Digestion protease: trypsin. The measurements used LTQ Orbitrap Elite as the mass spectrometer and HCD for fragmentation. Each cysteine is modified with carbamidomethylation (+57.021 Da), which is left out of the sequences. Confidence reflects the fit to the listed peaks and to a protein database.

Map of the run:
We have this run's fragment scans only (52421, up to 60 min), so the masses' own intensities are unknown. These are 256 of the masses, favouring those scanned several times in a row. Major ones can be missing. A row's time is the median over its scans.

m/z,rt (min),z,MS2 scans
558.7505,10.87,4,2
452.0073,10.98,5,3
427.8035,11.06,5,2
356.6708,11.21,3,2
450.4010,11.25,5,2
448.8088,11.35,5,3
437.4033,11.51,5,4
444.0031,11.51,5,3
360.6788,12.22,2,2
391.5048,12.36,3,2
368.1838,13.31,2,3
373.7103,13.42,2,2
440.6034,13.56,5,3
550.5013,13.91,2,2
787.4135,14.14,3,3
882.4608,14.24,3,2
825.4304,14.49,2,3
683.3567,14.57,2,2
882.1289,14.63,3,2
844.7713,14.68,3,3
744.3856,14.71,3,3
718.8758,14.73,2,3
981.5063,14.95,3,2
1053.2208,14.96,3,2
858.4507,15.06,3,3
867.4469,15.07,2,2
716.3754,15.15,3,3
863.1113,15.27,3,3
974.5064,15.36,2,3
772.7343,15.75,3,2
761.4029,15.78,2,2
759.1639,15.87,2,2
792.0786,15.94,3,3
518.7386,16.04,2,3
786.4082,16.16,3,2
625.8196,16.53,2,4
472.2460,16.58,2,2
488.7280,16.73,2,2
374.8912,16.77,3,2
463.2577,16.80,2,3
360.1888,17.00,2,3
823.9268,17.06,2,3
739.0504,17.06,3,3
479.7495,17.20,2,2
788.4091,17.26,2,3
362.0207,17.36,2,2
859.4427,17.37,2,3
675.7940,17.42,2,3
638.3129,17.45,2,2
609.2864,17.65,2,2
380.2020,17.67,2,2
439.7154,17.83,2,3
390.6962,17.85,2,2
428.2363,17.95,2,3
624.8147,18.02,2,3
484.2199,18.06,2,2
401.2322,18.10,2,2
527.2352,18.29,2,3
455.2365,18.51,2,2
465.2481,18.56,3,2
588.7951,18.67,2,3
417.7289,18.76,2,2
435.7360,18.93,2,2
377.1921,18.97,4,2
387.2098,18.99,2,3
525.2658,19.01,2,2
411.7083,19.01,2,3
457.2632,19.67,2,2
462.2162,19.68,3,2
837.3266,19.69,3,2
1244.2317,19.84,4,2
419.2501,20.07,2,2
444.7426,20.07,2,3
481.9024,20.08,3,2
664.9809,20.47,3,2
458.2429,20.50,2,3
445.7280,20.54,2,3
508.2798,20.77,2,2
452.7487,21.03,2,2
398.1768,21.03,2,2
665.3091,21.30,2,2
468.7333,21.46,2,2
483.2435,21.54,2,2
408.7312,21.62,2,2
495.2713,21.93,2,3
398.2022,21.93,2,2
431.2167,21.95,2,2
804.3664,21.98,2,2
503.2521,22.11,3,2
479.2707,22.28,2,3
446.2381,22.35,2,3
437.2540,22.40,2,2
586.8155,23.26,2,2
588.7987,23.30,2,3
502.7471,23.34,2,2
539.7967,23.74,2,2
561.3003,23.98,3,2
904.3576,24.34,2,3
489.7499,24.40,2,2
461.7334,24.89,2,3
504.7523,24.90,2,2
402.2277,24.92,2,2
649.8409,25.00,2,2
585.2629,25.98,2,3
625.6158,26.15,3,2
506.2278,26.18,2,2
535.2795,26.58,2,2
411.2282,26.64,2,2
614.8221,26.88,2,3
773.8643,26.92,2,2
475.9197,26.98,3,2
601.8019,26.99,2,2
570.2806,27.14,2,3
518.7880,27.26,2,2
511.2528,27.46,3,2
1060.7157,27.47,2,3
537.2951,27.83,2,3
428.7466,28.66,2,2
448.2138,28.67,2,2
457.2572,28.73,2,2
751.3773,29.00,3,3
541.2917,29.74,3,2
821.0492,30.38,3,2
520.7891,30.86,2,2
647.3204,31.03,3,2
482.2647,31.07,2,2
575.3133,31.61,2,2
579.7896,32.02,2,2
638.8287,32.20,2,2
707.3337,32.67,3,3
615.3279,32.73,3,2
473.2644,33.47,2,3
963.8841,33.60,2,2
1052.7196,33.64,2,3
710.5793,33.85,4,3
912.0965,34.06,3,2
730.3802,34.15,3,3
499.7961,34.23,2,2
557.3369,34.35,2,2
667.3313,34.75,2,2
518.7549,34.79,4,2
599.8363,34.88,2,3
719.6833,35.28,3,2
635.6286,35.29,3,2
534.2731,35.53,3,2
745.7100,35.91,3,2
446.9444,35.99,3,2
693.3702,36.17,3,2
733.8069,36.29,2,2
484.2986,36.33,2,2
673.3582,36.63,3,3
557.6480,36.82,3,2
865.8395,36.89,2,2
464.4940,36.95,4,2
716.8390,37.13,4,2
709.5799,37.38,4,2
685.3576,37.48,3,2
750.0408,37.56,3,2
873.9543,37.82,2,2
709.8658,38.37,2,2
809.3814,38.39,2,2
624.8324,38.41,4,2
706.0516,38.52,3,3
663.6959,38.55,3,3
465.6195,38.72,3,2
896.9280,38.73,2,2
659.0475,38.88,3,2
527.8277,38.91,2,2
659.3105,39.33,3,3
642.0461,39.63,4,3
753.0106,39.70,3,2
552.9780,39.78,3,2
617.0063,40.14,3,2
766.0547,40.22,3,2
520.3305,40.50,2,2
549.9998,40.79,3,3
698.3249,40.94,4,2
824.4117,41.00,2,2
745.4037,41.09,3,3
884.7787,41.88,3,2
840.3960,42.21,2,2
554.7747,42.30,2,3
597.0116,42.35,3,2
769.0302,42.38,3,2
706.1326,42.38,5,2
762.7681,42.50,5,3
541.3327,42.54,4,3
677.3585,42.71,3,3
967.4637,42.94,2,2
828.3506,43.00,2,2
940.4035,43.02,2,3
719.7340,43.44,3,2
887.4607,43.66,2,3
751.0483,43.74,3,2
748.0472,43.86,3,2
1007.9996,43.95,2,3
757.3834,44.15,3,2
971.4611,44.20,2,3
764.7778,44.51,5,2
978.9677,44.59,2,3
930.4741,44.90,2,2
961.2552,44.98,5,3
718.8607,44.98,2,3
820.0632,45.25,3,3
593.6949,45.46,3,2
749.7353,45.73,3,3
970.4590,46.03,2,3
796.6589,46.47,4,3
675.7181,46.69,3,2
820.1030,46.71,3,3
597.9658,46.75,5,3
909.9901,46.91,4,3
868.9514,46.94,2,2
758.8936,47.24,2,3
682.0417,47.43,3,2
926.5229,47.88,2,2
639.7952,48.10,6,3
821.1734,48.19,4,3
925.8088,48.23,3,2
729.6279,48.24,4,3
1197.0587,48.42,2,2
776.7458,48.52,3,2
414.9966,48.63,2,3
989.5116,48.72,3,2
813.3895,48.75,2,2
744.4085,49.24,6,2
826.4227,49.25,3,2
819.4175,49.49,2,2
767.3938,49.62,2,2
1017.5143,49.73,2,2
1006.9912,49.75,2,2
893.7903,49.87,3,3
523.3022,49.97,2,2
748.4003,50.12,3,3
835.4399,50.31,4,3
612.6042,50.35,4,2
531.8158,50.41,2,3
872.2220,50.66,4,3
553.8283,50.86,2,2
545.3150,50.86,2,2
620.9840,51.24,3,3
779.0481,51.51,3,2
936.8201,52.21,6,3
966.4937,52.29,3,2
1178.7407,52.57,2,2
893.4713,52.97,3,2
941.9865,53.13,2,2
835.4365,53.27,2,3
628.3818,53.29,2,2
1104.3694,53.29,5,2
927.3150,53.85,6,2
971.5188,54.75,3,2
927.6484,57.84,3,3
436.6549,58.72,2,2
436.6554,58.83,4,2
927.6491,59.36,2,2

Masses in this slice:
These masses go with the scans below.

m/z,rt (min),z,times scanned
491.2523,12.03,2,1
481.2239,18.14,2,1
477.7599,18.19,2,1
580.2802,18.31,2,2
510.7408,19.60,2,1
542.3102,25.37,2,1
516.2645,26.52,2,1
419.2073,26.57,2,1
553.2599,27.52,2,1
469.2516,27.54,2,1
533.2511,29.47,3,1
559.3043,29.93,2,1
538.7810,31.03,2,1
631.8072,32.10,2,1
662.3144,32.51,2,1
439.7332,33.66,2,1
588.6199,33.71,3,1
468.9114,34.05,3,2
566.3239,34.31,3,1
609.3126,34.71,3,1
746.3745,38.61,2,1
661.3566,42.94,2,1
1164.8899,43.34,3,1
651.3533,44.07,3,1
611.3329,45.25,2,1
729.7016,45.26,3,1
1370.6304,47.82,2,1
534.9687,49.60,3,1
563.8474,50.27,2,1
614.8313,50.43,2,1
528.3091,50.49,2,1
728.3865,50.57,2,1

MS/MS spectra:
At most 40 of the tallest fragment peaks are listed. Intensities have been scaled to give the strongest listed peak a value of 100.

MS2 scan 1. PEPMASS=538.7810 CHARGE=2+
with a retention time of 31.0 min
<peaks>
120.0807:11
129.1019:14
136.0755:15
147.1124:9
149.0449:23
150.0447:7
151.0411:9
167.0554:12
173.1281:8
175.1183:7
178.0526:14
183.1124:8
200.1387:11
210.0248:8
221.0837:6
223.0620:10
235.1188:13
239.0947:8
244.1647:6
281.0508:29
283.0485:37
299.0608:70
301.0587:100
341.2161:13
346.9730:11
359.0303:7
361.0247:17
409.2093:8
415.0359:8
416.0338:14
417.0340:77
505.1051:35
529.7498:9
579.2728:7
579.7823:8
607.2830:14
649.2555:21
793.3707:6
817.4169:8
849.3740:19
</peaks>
Proposed peptide: DGLVITSTDR (0.60)
Assignments:
ion	m/z
y(1)	175.1183
y(5)	579.2728

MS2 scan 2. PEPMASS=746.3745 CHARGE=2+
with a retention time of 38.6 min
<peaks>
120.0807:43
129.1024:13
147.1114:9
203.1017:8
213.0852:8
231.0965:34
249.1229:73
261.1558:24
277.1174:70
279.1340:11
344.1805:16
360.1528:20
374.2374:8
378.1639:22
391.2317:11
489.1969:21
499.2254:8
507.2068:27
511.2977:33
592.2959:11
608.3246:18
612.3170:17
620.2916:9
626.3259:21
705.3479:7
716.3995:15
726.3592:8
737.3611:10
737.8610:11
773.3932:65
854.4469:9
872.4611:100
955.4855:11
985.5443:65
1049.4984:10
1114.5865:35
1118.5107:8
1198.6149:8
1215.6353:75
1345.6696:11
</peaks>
Proposed peptide: FETEIVFDHINK (0.99)
Assignments:
ion	m/z
imm F	120.0807
y(1)-H2O	129.1024
y(1)	147.1114
int ET-CO	203.1017
int ET-H2O	213.0852
int ET	231.0965
a(2)	249.1229
y(2)	261.1558
b(2)	277.1174
int TEI	344.1805
b(3)-H2O	360.1528
y(3)	374.2374
b(3)	378.1639
b(4)-H2O	489.1969
int VFDH	499.2254
b(4)	507.2068
y(4)	511.2977
a(5)	592.2959
y(10) 2+	608.3246
b(5)	620.2916
y(5)	626.3259
parent-NH3 2+	737.8610
y(6)	773.3932
y(7)-H2O	854.4469
y(7)	872.4611
y(8)	985.5443
y(9)	1114.5865
b(9)	1118.5107
y(10)-NH3	1198.6149
y(10)	1215.6353

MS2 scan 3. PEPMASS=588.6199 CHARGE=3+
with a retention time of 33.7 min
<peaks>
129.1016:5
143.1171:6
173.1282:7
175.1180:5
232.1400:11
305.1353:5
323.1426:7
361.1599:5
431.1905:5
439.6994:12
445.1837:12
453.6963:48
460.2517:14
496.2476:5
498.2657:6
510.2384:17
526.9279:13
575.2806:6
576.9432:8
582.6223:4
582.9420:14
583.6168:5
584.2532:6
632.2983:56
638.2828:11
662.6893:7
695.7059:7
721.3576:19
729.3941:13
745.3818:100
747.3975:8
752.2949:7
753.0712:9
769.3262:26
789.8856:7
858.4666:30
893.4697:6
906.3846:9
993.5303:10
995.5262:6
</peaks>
Proposed peptide: ANHSEVMHIIGDVEGR (0.99)
Assignments:
ion	m/z
y(1)	175.1180
y(2)	232.1400
b(3)-H2O	305.1353
b(3)	323.1426
b(8)-NH3 2+	445.1837
b(8) 2+	453.6963
y(4)	460.2517
y(9) 2+	498.2657
b(9) 2+	510.2384
y(14) 3+	526.9279
y(5)	575.2806
parent-H2O 3+	582.6223
parent-NH3 3+	582.9420
y(6)	632.2983
b(6)	638.2828
y(13) 2+	721.3576
y(7)	745.3818
b(7)-NH3	752.2949
b(7)	769.3262
y(14) 2+	789.8856
y(8)	858.4666
b(8)	906.3846
y(9)	995.5262

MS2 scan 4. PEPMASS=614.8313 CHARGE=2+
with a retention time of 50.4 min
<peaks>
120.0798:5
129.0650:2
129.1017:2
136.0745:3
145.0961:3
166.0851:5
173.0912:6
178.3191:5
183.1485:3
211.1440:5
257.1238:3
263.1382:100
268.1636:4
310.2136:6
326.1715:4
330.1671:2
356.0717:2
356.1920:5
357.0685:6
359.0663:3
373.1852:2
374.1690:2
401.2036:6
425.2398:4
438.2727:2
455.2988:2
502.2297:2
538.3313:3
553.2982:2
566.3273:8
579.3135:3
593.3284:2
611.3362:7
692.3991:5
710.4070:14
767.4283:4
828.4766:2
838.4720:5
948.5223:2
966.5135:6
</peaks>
Proposed peptide: ATIDPLVGAQPF (0.99)
Assignments:
ion	m/z
imm F	120.0798
int GA	129.0650
a(2)	145.0961
y(1)	166.0851
b(2)	173.0912
int PL-CO	183.1485
int PL	211.1440
int GAQ	257.1238
y(2)	263.1382
b(3)-H2O	268.1636
int PLV	310.2136
int IDP	326.1715
int TID	330.1671
int VGAQ	356.1920
y(3)-H2O	373.1852
y(3)-NH3	374.1690
b(4)	401.2036
int DPLV	425.2398
int PLVGA	438.2727
y(5)-NH3	502.2297
int PLVGAQ	566.3273
b(6)-H2O	593.3284
b(6)	611.3362
b(7)-H2O	692.3991
b(7)	710.4070
b(8)	767.4283
y(8)	828.4766
b(9)	838.4720
b(10)-H2O	948.5223
b(10)	966.5135

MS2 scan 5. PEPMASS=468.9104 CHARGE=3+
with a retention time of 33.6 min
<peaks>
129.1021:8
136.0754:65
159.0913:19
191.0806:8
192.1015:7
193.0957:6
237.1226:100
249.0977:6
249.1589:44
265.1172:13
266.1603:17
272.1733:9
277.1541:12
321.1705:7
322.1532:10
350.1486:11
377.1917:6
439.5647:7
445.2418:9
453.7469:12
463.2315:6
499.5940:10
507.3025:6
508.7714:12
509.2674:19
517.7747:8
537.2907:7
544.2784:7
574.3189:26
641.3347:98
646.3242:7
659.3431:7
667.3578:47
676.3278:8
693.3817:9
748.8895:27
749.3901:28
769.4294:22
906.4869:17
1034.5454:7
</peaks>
Proposed peptide: LEQQKQTVQM[+15.9949]R (0.85)
Assignments:
ion	m/z
y(2)	322.1532
y(7) 2+	453.7469
y(8)-H2O 2+	508.7714
y(8)-NH3 2+	509.2674
y(8) 2+	517.7747
y(10) 2+	646.3242
y(7)	906.4869
y(8)	1034.5454

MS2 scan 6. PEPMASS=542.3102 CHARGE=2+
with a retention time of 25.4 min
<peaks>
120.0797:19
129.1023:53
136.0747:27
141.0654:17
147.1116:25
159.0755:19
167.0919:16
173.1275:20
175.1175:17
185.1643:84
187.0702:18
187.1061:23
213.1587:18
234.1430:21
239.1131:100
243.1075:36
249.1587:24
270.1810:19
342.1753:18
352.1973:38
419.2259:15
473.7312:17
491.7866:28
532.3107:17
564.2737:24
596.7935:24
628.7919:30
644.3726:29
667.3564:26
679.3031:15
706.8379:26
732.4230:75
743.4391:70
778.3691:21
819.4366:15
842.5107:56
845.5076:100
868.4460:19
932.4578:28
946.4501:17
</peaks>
Proposed peptide: THLSIIGQSK (0.99)
Assignments:
ion	m/z
y(1)-H2O	129.1023
y(1)	147.1116
y(2)	234.1430
b(2)	239.1131
b(3)	352.1973
y(4)	419.2259
y(9) 2+	491.7866
y(5)	532.3107
y(7)	732.4230
y(8)	845.5076

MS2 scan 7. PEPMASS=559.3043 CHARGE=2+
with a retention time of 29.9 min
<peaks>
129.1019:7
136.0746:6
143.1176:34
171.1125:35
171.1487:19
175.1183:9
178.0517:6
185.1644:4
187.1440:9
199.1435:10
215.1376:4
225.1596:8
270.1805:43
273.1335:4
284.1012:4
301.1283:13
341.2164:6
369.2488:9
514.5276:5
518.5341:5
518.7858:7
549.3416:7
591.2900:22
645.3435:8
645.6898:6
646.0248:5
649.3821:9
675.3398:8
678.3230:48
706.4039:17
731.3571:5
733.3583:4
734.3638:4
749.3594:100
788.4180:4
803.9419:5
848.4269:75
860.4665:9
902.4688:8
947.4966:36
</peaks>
Proposed peptide: AVVVASGMVER (0.99)
Assignments:
ion	m/z
a(2)	143.1176
b(2)	171.1125
int VV-CO	171.1487
y(1)	175.1183
int VV	199.1435
b(3)	270.1805
b(4)	369.2488
y(5)	591.2900
y(6)	678.3230
y(7)	749.3594
y(8)	848.4269
y(9)	947.4966

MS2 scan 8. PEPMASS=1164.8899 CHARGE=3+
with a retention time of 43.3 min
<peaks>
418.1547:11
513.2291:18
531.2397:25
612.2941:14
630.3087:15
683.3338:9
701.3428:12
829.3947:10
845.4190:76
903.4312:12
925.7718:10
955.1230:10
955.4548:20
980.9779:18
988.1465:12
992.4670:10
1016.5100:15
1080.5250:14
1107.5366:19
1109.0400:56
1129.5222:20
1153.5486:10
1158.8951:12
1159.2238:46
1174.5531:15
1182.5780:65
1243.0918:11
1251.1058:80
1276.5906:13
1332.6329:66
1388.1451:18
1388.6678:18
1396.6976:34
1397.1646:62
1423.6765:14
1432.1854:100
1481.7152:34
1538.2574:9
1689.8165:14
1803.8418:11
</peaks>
Proposed peptide: GDTGSLVAQYHFGQAGVDSLRPYVEGGFGHQSR (0.90)
Assignments:
ion	m/z
b(5)	418.1547
b(6)-H2O	513.2291
b(6)	531.2397
b(7)-H2O	612.2941
b(7)	630.3087
b(8)-H2O	683.3338
b(8)	701.3428
b(9)	829.3947
y(15) 2+	845.4190
y(18) 2+	980.9779
b(10)	992.4670
y(19) 2+	1016.5100
b(21) 2+	1080.5250
y(31) 3+	1107.5366
y(21) 2+	1109.0400
b(11)	1129.5222
parent-H2O 3+	1158.8951
parent-NH3 3+	1159.2238
y(22) 2+	1182.5780
y(23) 2+	1251.1058
b(12)	1276.5906
y(24) 2+	1332.6329
y(25)-NH3 2+	1388.1451
y(26)-NH3 2+	1423.6765
y(26) 2+	1432.1854
y(27) 2+	1481.7152
y(28) 2+	1538.2574
b(18)	1803.8418

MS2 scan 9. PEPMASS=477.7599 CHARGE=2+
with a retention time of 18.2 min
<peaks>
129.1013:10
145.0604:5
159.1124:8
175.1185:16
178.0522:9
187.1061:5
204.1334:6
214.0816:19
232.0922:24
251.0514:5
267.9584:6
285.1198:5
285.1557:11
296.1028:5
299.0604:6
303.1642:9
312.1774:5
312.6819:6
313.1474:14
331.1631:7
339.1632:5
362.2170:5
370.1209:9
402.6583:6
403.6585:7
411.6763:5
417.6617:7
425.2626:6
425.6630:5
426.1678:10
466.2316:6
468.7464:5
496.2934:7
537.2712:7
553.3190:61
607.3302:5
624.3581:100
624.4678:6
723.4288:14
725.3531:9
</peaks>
Proposed peptide: SGSVAGALHR (0.99)
Assignments:
ion	m/z
b(2)	145.0604
int SV-CO	159.1124
y(1)	175.1185
int SV	187.1061
b(3)-H2O	214.0816
b(3)	232.0922
a(4)	303.1642
y(2)	312.1774
y(6) 2+	312.6819
b(4)-H2O	313.1474
b(4)	331.1631
y(7) 2+	362.2170
y(3)	425.2626
y(4)	496.2934
y(5)	553.3190
y(6)-NH3	607.3302
y(6)	624.3581
y(7)	723.4288

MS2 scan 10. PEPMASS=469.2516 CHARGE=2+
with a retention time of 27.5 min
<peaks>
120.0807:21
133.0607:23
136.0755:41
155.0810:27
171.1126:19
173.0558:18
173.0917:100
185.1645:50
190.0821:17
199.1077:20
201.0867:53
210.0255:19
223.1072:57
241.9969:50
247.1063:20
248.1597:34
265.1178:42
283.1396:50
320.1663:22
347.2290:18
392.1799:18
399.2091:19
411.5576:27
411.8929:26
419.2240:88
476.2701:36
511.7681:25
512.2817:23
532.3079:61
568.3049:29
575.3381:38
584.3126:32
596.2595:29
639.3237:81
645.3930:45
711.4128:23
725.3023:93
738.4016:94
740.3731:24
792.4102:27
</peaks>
Proposed peptide: EYLIGNTK (0.98)
Assignments:
ion	m/z
imm Y	136.0755
y(2)	248.1597
a(2)	265.1178
y(4)	419.2240
y(5)	532.3079
y(6)	645.3930

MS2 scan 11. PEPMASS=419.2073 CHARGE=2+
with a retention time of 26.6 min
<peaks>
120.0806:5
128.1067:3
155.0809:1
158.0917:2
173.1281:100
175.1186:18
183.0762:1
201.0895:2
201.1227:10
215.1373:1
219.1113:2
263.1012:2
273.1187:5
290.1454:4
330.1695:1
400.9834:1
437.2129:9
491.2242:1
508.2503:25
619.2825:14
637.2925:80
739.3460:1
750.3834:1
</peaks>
Proposed peptide: SIEAFDR (0.99)
Assignments:
ion	m/z
imm F	120.0806
y(1)-NH3	158.0917
a(2)	173.1281
y(1)	175.1186
b(2)	201.1227
int AF	219.1113
int FD	263.1012
y(2)-NH3	273.1187
y(2)	290.1454
y(3)	437.2129
y(4)-NH3	491.2242
y(4)	508.2503
y(5)-H2O	619.2825
y(5)	637.2925
y(6)	750.3834

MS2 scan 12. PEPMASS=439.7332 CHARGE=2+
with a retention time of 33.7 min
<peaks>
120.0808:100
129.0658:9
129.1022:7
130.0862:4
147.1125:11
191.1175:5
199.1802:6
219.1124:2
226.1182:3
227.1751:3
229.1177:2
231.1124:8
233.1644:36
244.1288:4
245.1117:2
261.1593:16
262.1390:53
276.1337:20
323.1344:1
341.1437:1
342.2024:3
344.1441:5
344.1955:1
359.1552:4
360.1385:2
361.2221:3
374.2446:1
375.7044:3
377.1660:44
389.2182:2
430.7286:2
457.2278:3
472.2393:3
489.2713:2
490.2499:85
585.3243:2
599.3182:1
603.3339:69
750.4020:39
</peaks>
Proposed peptide: GAFLIDDK (0.99)
Assignments:
ion	m/z
imm F	120.0808
b(2)	129.0658
y(1)-H2O	129.1022
y(1)-NH3	130.0862
y(1)	147.1125
int AF-CO	191.1175
int LI-CO	199.1802
int AF	219.1124
int LI	227.1751
int ID	229.1177
int FL-CO	233.1644
y(2)-H2O	244.1288
y(2)-NH3	245.1117
int FL	261.1593
y(2)	262.1390
b(3)	276.1337
int LID	342.2024
int IDD	344.1441
y(3)-H2O	359.1552
y(3)-NH3	360.1385
a(4)	361.2221
int FLI	374.2446
y(6) 2+	375.7044
y(3)	377.1660
b(4)	389.2182
parent-H2O 2+	430.7286
int LIDD	457.2278
y(4)-H2O	472.2393
int FLID	489.2713
y(4)	490.2499
y(5)-H2O	585.3243
b(6)-H2O	599.3182
y(5)	603.3339
y(6)	750.4020

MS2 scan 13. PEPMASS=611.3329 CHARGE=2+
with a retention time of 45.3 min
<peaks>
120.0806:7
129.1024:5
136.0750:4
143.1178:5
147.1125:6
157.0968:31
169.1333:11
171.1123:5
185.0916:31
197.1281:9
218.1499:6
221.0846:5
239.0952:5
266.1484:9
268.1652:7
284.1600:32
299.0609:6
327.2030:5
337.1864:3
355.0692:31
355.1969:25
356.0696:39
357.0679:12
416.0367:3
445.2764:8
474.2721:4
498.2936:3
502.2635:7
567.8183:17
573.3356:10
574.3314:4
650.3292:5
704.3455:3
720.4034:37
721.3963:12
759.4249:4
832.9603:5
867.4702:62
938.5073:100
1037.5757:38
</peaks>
Proposed peptide: SPVAFFQNLAK (0.99)
Assignments:
ion	m/z
imm F	120.0806
y(1)-H2O	129.1024
int VA-CO	143.1178
y(1)	147.1125
a(2)	157.0968
int PV-CO	169.1333
int VA	171.1123
b(2)	185.0916
int PV	197.1281
y(2)	218.1499
b(3)-H2O	266.1484
int PVA	268.1652
b(3)	284.1600
a(4)	327.2030
b(4)-H2O	337.1864
b(4)	355.1969
y(4)	445.2764
a(5)	474.2721
b(5)	502.2635
y(10) 2+	567.8183
y(5)	573.3356
y(6)	720.4034
y(7)	867.4702
y(8)	938.5073
y(9)	1037.5757

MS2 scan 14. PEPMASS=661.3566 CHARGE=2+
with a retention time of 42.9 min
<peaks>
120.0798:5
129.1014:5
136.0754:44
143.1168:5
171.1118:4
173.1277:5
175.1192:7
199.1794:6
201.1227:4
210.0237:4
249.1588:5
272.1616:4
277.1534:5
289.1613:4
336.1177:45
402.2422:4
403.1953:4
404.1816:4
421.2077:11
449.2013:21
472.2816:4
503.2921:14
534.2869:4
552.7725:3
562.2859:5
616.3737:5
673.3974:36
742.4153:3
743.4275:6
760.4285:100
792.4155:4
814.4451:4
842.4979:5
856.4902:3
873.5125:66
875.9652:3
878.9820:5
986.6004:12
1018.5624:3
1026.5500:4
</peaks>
Proposed peptide: GDYLISGITLNR (0.99)
Assignments:
ion	m/z
imm Y	136.0754
int GI-CO	143.1168
int GI	171.1118
int IS-CO	173.1277
y(1)	175.1192
int IS	201.1227
int YL-CO	249.1588
int GIT	272.1616
int YL	277.1534
y(2)	289.1613
b(3)	336.1177
y(3)	402.2422
a(4)	421.2077
b(4)	449.2013
y(4)	503.2921
a(5)	534.2869
b(5)	562.2859
y(5)	616.3737
y(6)	673.3974
y(7)-H2O	742.4153
y(7)	760.4285
y(8)-NH3	856.4902
y(8)	873.5125
y(9)	986.6004

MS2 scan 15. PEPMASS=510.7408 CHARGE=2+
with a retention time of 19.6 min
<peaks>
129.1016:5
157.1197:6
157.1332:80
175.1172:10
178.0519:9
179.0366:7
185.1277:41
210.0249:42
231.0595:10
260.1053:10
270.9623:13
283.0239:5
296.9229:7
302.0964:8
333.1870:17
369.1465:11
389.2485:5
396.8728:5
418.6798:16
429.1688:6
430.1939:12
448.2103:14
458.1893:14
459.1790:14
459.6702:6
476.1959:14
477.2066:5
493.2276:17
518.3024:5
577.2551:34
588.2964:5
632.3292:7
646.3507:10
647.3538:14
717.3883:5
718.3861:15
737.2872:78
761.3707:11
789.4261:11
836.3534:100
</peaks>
Proposed peptide: AIVCEDGTR (0.99)
Assignments:
ion	m/z
a(2)	157.1332
y(1)	175.1172
b(2)	185.1277
int VC	260.1053
int EDG	302.0964
y(3)	333.1870
y(6) 2+	369.1465
y(7) 2+	418.6798
y(4)	448.2103
y(5)	577.2551
y(6)	737.2872
y(7)	836.3534

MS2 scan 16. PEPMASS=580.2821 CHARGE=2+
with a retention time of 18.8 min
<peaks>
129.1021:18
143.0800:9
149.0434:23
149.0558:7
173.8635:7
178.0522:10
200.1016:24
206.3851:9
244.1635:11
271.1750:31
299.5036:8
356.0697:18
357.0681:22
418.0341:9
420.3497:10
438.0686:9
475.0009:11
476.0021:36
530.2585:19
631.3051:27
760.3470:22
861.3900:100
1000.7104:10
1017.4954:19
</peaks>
Proposed peptide: AAGVTETPEER (0.99)
Assignments:
ion	m/z
b(2)	143.0800
b(3)	200.1016
y(4)	530.2585
y(5)	631.3051
y(6)	760.3470
y(7)	861.3900
y(9)	1017.4954

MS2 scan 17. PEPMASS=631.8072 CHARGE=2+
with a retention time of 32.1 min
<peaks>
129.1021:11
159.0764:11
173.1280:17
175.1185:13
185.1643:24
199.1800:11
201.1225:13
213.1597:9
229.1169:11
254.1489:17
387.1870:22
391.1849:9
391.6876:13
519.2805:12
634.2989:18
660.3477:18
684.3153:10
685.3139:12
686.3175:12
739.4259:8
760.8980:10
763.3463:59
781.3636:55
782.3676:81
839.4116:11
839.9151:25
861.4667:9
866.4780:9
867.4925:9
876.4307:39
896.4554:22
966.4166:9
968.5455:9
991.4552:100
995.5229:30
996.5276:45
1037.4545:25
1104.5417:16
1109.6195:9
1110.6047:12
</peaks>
Proposed peptide: ASIDIEDDGSIK (0.99)
Assignments:
ion	m/z
y(1)-H2O	129.1021
b(2)	159.0764
b(3)-H2O	254.1489
b(4)	387.1870
y(5)	519.2805
y(6)	634.2989
y(7)	763.3463
y(8)	876.4307
y(9)	991.4552
y(10)	1104.5417
Probably mixed in: VLSRPNAQELPSMYQR [z=3] - y(1) 175.1185, b(2) 213.1597, y(5) 684.3153, y(6) 781.3636, b(8) 866.4780, b(9) 995.5229

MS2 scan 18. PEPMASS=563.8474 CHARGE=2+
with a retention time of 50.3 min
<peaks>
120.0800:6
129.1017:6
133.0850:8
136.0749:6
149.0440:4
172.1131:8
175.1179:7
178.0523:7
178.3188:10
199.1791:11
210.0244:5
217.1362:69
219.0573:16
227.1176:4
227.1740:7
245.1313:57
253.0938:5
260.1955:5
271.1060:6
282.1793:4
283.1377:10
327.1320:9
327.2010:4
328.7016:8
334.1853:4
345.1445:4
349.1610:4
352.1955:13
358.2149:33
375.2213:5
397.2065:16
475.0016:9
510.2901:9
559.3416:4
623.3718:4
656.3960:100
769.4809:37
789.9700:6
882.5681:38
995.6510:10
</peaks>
Proposed peptide: MLIIPAIDLK (0.99)
Assignments:
ion	m/z
y(1)-H2O	129.1017
int LI-CO	199.1791
a(2)	217.1362
b(2)-H2O	227.1176
int LI	227.1740
b(2)	245.1313
y(2)	260.1955
int IPA	282.1793
y(6) 2+	328.7016
b(3)	358.2149
y(3)	375.2213
int PAID	397.2065
int PAIDL	510.2901
y(5)	559.3416
y(6)	656.3960
y(7)	769.4809
y(8)	882.5681
y(9)	995.6510

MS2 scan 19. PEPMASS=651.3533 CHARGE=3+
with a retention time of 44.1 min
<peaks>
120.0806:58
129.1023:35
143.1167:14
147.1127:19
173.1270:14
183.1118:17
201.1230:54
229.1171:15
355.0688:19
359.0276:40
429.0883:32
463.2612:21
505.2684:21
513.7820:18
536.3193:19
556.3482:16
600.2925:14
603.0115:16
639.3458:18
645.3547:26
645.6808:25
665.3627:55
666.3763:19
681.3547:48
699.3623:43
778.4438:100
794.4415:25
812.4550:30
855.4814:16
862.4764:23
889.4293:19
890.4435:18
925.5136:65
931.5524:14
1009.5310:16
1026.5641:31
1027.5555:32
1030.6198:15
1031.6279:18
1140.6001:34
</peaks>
Proposed peptide: EVNKEVINTFLENFKK (0.99)
Assignments:
ion	m/z
imm F	120.0806
y(1)-H2O	129.1023
y(1)	147.1127
a(2)	201.1230
b(2)	229.1171
y(7) 2+	463.2612
b(9)-H2O 2+	505.2684
y(8) 2+	513.7820
y(4)	536.3193
b(5)	600.2925
parent-H2O 3+	645.3547
parent-NH3 3+	645.6808
y(5)	665.3627
b(6)-H2O	681.3547
b(6)	699.3623
y(6)	778.4438
b(7)-H2O	794.4415
b(7)	812.4550
y(14) 2+	862.4764
y(7)	925.5136
b(9)-H2O	1009.5310
y(8)	1026.5641
b(9)	1027.5555
y(9)	1140.6001

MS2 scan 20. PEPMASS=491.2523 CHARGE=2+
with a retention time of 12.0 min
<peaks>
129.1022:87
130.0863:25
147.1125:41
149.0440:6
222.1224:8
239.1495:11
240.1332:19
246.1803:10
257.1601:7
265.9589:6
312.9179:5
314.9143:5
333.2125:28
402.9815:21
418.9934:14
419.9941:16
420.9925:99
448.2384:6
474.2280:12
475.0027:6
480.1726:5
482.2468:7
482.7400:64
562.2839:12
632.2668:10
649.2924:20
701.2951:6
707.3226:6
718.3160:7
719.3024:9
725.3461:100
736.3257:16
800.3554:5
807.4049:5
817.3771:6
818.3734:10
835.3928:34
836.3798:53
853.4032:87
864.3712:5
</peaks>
Proposed peptide: KQYNDSVK (0.99)
Assignments:
ion	m/z
y(1)-H2O	129.1022
y(1)-NH3	130.0863
y(1)	147.1125
b(2)-H2O	239.1495
b(2)-NH3	240.1332
y(2)	246.1803
b(2)	257.1601
y(3)	333.2125
y(4)	448.2384
int YNDS	480.1726
parent-H2O 2+	482.2468
parent-NH3 2+	482.7400
y(5)	562.2839
b(5)-NH3	632.2668
b(5)	649.2924
b(6)-H2O	718.3160
b(6)-NH3	719.3024
y(6)	725.3461
b(6)	736.3257
b(7)-H2O	817.3771
b(7)-NH3	818.3734
b(7)	835.3928
y(7)-NH3	836.3798
y(7)	853.4032

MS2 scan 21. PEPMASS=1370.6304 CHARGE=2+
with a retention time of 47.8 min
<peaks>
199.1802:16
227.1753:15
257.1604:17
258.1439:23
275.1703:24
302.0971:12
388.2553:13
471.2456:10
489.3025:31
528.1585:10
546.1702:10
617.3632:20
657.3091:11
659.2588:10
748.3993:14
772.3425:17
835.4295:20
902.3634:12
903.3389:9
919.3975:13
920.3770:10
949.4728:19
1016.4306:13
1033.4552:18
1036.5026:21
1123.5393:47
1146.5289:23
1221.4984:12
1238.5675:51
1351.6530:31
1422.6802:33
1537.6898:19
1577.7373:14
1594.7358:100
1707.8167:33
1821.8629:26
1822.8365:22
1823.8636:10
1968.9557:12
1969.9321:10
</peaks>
Proposed peptide: LLEDGEDFNLGDALDSSNSMQTIQK (0.99)
Assignments:
ion	m/z
a(2)	199.1802
b(2)	227.1753
y(2)-H2O	257.1604
y(2)-NH3	258.1439
y(2)	275.1703
int EDG	302.0971
y(3)	388.2553
b(4)	471.2456
y(4)	489.3025
y(5)	617.3632
b(6)	657.3091
y(6)	748.3993
b(7)	772.3425
y(7)	835.4295
b(8)	919.3975
y(8)	949.4728
b(9)-NH3	1016.4306
b(9)	1033.4552
y(9)	1036.5026
y(10)	1123.5393
b(10)	1146.5289
y(11)	1238.5675
y(12)	1351.6530
y(13)	1422.6802
y(14)	1537.6898
y(15)	1594.7358
y(16)	1707.8167
y(17)	1821.8629
y(18)	1968.9557

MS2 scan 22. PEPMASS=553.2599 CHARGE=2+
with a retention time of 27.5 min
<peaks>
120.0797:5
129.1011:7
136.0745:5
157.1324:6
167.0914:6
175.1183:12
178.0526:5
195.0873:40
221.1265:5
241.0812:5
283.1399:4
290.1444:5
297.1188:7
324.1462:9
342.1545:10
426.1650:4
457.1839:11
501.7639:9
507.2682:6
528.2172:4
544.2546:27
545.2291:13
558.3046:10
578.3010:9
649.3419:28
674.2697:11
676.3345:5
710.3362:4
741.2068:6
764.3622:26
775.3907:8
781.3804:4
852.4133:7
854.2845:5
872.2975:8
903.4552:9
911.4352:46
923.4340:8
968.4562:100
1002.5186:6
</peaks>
Proposed peptide: HGFDAAFGGAR (0.99)
Assignments:
ion	m/z
imm F	120.0797
a(2)	167.0914
y(1)	175.1183
b(2)	195.0873
b(3)-H2O	324.1462
b(3)	342.1545
b(4)	457.1839
y(5)	507.2682
b(5)	528.2172
parent-H2O 2+	544.2546
y(6)	578.3010
y(7)	649.3419
y(8)	764.3622
y(9)	911.4352
y(10)	968.4562

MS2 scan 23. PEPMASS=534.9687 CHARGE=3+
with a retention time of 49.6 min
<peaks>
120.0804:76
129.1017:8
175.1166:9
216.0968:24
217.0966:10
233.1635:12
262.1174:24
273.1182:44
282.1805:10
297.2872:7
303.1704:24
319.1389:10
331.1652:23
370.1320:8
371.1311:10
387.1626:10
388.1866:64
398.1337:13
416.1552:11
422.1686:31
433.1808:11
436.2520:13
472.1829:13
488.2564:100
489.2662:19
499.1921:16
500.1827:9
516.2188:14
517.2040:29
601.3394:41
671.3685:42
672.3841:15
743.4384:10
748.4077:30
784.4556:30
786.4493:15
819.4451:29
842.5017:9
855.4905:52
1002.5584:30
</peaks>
Proposed peptide: KGAVDSLLAFLGQQR (0.90)
Assignments:
ion	m/z
b(3)-H2O 2+	120.0804
y(1)	175.1166
y(4)	488.2564
y(5)	601.3394
b(7)	671.3685
y(6)	748.4077
b(8)	784.4556
y(7)	819.4451
b(9)	855.4905
b(10)	1002.5584

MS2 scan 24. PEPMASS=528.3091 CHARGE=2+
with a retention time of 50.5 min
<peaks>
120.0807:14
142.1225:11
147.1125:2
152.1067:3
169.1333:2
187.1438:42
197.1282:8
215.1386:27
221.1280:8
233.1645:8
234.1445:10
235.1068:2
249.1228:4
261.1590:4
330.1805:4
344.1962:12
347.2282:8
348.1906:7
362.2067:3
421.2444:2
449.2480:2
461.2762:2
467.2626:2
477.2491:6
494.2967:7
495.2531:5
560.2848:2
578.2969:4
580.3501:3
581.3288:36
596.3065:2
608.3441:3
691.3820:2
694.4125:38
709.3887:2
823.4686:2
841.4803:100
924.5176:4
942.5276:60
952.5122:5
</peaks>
Proposed peptide: ITFLSFISK (0.99)
Assignments:
ion	m/z
imm F	120.0807
y(1)	147.1125
a(2)	187.1438
b(2)-H2O	197.1282
b(2)	215.1386
int TF-CO	221.1280
int FL-CO	233.1645
y(2)	234.1445
int SF	235.1068
int TF	249.1228
int FL	261.1590
int FLS-H2O	330.1805
b(3)-H2O	344.1962
y(3)	347.2282
int FLS	348.1906
b(3)	362.2067
y(7) 2+	421.2444
int LSFI	461.2762
y(4)	494.2967
y(5)	581.3288
b(6)-H2O	691.3820
y(6)	694.4125
b(6)	709.3887
y(7)-H2O	823.4686
y(7)	841.4803
y(8)-H2O	924.5176
y(8)	942.5276

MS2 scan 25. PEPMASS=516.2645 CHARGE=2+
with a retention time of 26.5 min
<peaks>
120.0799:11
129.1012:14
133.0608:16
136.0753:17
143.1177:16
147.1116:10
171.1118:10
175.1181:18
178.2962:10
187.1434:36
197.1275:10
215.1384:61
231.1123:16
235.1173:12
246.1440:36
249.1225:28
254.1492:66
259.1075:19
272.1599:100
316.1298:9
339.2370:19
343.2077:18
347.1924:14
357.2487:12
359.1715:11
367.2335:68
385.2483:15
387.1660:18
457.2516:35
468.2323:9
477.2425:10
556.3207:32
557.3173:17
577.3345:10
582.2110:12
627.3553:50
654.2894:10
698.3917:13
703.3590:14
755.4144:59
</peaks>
Proposed peptide: EFGAAVNPAR (0.99)
Assignments:
ion	m/z
imm F	120.0799
y(1)	175.1181
a(2)	249.1225
b(2)-H2O	259.1075
b(3)-H2O	316.1298
y(3)	343.2077
b(4)-H2O	387.1660
y(4)	457.2516
y(5)	556.3207
y(6)	627.3553
y(7)	698.3917
y(8)	755.4144

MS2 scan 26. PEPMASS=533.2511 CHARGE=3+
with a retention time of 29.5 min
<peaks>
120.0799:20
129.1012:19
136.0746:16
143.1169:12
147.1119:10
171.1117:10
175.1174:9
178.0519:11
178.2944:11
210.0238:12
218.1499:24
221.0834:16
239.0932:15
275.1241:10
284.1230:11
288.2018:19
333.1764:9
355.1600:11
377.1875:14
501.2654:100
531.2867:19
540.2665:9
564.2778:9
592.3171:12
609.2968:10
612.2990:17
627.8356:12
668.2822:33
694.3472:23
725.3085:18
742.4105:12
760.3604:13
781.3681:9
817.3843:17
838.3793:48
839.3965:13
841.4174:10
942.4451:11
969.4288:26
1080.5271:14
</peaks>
Proposed peptide: IGDHMNIGMQPADAK (0.99)
Assignments:
ion	m/z
y(1)-H2O	129.1012
a(2)	143.1169
y(1)	147.1119
b(2)	171.1117
y(2)	218.1499
int PAD	284.1230
y(3)	333.1764
int PADA	355.1600
y(5)	501.2654
y(6)-NH3	612.2990
b(6)	668.2822
y(7)	760.3604
b(7)	781.3681
y(8)	817.3843
b(8)	838.3793
b(9)	969.4288

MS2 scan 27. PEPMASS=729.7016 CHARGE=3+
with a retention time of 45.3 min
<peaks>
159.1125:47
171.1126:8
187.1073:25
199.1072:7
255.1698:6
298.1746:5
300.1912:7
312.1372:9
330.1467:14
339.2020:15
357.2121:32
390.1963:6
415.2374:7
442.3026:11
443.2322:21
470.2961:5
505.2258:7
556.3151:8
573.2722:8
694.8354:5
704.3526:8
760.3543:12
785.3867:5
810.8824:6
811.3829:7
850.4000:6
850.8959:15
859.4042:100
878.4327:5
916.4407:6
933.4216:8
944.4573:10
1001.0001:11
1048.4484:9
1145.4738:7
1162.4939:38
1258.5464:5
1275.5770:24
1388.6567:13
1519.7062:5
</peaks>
Proposed peptide: SVLGIPTMLINDNDAKDNEK (0.99)
Assignments:
ion	m/z
a(2)	159.1125
int LG	171.1126
b(2)	187.1073
int PT	199.1072
b(3)	300.1912
int PTM-H2O	312.1372
int PTM	330.1467
b(4)-H2O	339.2020
b(4)	357.2121
y(3)	390.1963
a(5)	442.3026
int IPTM	443.2322
b(5)	470.2961
y(4)	505.2258
int PTMLI	556.3151
y(12) 2+	694.8354
y(6)	704.3526
y(13) 2+	760.3543
y(14) 2+	810.8824
y(14) 2+ isotope	811.3829
y(15)-H2O 2+	850.4000
y(15)-NH3 2+	850.8959
y(15) 2+	859.4042
y(8)	933.4216
y(17) 2+	944.4573
y(18) 2+	1001.0001
y(9)	1048.4484
y(10)-NH3	1145.4738
y(10)	1162.4939
y(11)-NH3	1258.5464
y(11)	1275.5770
y(12)	1388.6567
y(13)	1519.7062

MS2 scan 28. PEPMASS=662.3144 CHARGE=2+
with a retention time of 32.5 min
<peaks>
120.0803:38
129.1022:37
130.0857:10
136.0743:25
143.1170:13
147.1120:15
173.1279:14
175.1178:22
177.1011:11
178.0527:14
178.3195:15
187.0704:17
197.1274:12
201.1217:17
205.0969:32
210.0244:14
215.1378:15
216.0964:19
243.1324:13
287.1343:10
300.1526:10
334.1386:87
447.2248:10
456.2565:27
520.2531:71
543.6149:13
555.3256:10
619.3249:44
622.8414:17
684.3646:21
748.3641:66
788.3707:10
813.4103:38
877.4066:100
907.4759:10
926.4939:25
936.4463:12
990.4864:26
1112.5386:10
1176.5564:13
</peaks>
Proposed peptide: FGEIEEVPM[+15.9949]TR (0.99)
Assignments:
ion	m/z
imm F	120.0803
y(1)	175.1178
a(2)	177.1011
int GE	187.0704
int VP	197.1274
b(2)	205.0969
int EI-CO	215.1378
int EI	243.1324
int GEI	300.1526
b(3)	334.1386
b(4)	447.2248
y(4)-CH4SO	456.2565
y(4)	520.2531
y(5)-CH4SO	555.3256
y(5)	619.3249
y(6)-CH4SO	684.3646
y(6)	748.3641
y(7)-CH4SO	813.4103
y(7)	877.4066
y(8)-CH4SO	926.4939
y(8)	990.4864
y(10)	1176.5564

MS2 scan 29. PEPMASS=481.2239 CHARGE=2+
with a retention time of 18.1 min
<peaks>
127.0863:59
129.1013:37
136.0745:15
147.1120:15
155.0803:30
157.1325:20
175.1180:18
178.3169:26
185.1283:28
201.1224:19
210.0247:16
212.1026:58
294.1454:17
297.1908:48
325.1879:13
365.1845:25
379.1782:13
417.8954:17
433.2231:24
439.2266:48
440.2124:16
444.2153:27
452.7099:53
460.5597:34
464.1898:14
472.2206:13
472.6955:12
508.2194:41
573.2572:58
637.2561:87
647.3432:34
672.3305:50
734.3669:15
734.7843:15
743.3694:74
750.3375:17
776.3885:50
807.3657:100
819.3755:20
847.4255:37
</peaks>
Proposed peptide: GPGLEEGM[+15.9949]R (0.99)
Assignments:
ion	m/z
a(2)	127.0863
b(2)	155.0803
y(1)	175.1180
b(3)	212.1026
a(4)	297.1908
b(4)	325.1879
y(3)	379.1782
y(4)-CH4SO	444.2153
y(8) 2+	452.7099
parent-H2O 2+	472.2206
y(4)	508.2194
y(5)-CH4SO	573.2572
y(5)	637.2561
y(7)-CH4SO	743.3694
y(6)	750.3375
y(7)	807.3657

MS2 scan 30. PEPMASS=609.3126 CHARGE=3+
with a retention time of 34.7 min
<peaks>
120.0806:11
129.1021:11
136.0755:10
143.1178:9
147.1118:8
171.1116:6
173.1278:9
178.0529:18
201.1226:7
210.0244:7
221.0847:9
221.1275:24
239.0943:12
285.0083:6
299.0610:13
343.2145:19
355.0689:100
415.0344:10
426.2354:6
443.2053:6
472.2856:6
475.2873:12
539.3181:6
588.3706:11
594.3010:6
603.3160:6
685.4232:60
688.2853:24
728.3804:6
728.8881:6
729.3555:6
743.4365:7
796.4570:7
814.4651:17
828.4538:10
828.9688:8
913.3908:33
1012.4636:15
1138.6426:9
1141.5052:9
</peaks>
Proposed peptide: TFCAHAPGAVEPLGSAIK (0.90)
Assignments:
ion	m/z
imm F	120.0806
y(1)-H2O	129.1021
int AV-CO	143.1178
y(1)	147.1118
int AV	171.1116
y(4)-NH3 2+	201.1226
a(2)	221.1275
y(7) 2+	343.2145
int PLGSA	426.2354
y(5)	475.2873
int PLGSAI	539.3181
y(6)	588.3706
y(7)	685.4232
b(6)	688.2853
y(8)-H2O	796.4570
y(8)	814.4651
b(9)	913.3908
b(10)	1012.4636
y(12)	1138.6426
b(11)	1141.5052

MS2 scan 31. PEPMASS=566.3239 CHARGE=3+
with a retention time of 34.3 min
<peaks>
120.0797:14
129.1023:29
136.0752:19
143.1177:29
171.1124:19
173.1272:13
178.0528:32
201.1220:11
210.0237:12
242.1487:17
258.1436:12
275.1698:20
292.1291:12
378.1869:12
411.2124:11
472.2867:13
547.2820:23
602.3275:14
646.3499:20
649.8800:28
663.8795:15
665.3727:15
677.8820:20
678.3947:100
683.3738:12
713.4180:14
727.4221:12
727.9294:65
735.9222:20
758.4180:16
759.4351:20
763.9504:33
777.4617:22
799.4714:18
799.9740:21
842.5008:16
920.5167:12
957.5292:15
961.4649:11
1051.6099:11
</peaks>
Proposed peptide: unidentified

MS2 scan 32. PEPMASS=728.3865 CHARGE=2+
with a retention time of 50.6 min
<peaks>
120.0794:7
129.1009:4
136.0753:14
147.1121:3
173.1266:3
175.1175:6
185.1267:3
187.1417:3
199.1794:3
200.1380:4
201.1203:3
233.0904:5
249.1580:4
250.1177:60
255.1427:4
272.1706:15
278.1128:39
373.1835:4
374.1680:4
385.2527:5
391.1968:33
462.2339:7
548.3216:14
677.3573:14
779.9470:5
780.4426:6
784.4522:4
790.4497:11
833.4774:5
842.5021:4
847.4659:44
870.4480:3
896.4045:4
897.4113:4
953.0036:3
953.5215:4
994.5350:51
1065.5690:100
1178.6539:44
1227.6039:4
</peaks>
Proposed peptide: NYIAFGLEYLPR (0.99)
Assignments:
ion	m/z
imm F	120.0794
imm Y	136.0753
y(1)	175.1175
int IA	185.1267
a(2)	250.1177
y(2)-NH3	255.1427
y(2)	272.1706
b(2)	278.1128
b(3)-H2O	373.1835
b(3)-NH3	374.1680
y(3)	385.2527
b(3)	391.1968
b(4)	462.2339
y(4)	548.3216
y(5)	677.3573
y(6)	790.4497
y(7)	847.4659
y(8)	994.5350
y(9)	1065.5690
y(10)	1178.6539

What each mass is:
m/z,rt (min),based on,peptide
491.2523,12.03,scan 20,KQYNDSVK
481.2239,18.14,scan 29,GPGLEEGM[+15.9949]R
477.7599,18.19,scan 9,SGSVAGALHR
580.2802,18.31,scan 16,AAGVTETPEER
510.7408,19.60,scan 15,AIVCEDGTR
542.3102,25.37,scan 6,THLSIIGQSK
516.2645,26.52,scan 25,EFGAAVNPAR
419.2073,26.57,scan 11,SIEAFDR
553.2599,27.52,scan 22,HGFDAAFGGAR
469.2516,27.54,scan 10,EYLIGNTK
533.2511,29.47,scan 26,IGDHMNIGMQPADAK
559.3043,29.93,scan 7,AVVVASGMVER
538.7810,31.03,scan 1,DGLVITSTDR (uncertain)
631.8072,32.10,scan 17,ASIDIEDDGSIK
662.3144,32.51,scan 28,FGEIEEVPM[+15.9949]TR
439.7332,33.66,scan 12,GAFLIDDK
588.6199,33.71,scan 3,ANHSEVMHIIGDVEGR
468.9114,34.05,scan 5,LEQQKQTVQM[+15.9949]R
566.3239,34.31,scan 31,unassigned
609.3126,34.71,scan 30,TFCAHAPGAVEPLGSAIK
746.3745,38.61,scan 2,FETEIVFDHINK
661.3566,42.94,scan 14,GDYLISGITLNR
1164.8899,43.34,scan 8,GDTGSLVAQYHFGQAGVDSLRPYVEGGFGHQSR
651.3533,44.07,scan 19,EVNKEVINTFLENFKK
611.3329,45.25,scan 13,SPVAFFQNLAK
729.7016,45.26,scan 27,SVLGIPTMLINDNDAKDNEK
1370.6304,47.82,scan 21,LLEDGEDFNLGDALDSSNSMQTIQK
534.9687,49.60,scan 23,KGAVDSLLAFLGQQR
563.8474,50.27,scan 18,MLIIPAIDLK
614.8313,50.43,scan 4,ATIDPLVGAQPF
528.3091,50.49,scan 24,ITFLSFISK
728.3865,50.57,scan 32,NYIAFGLEYLPR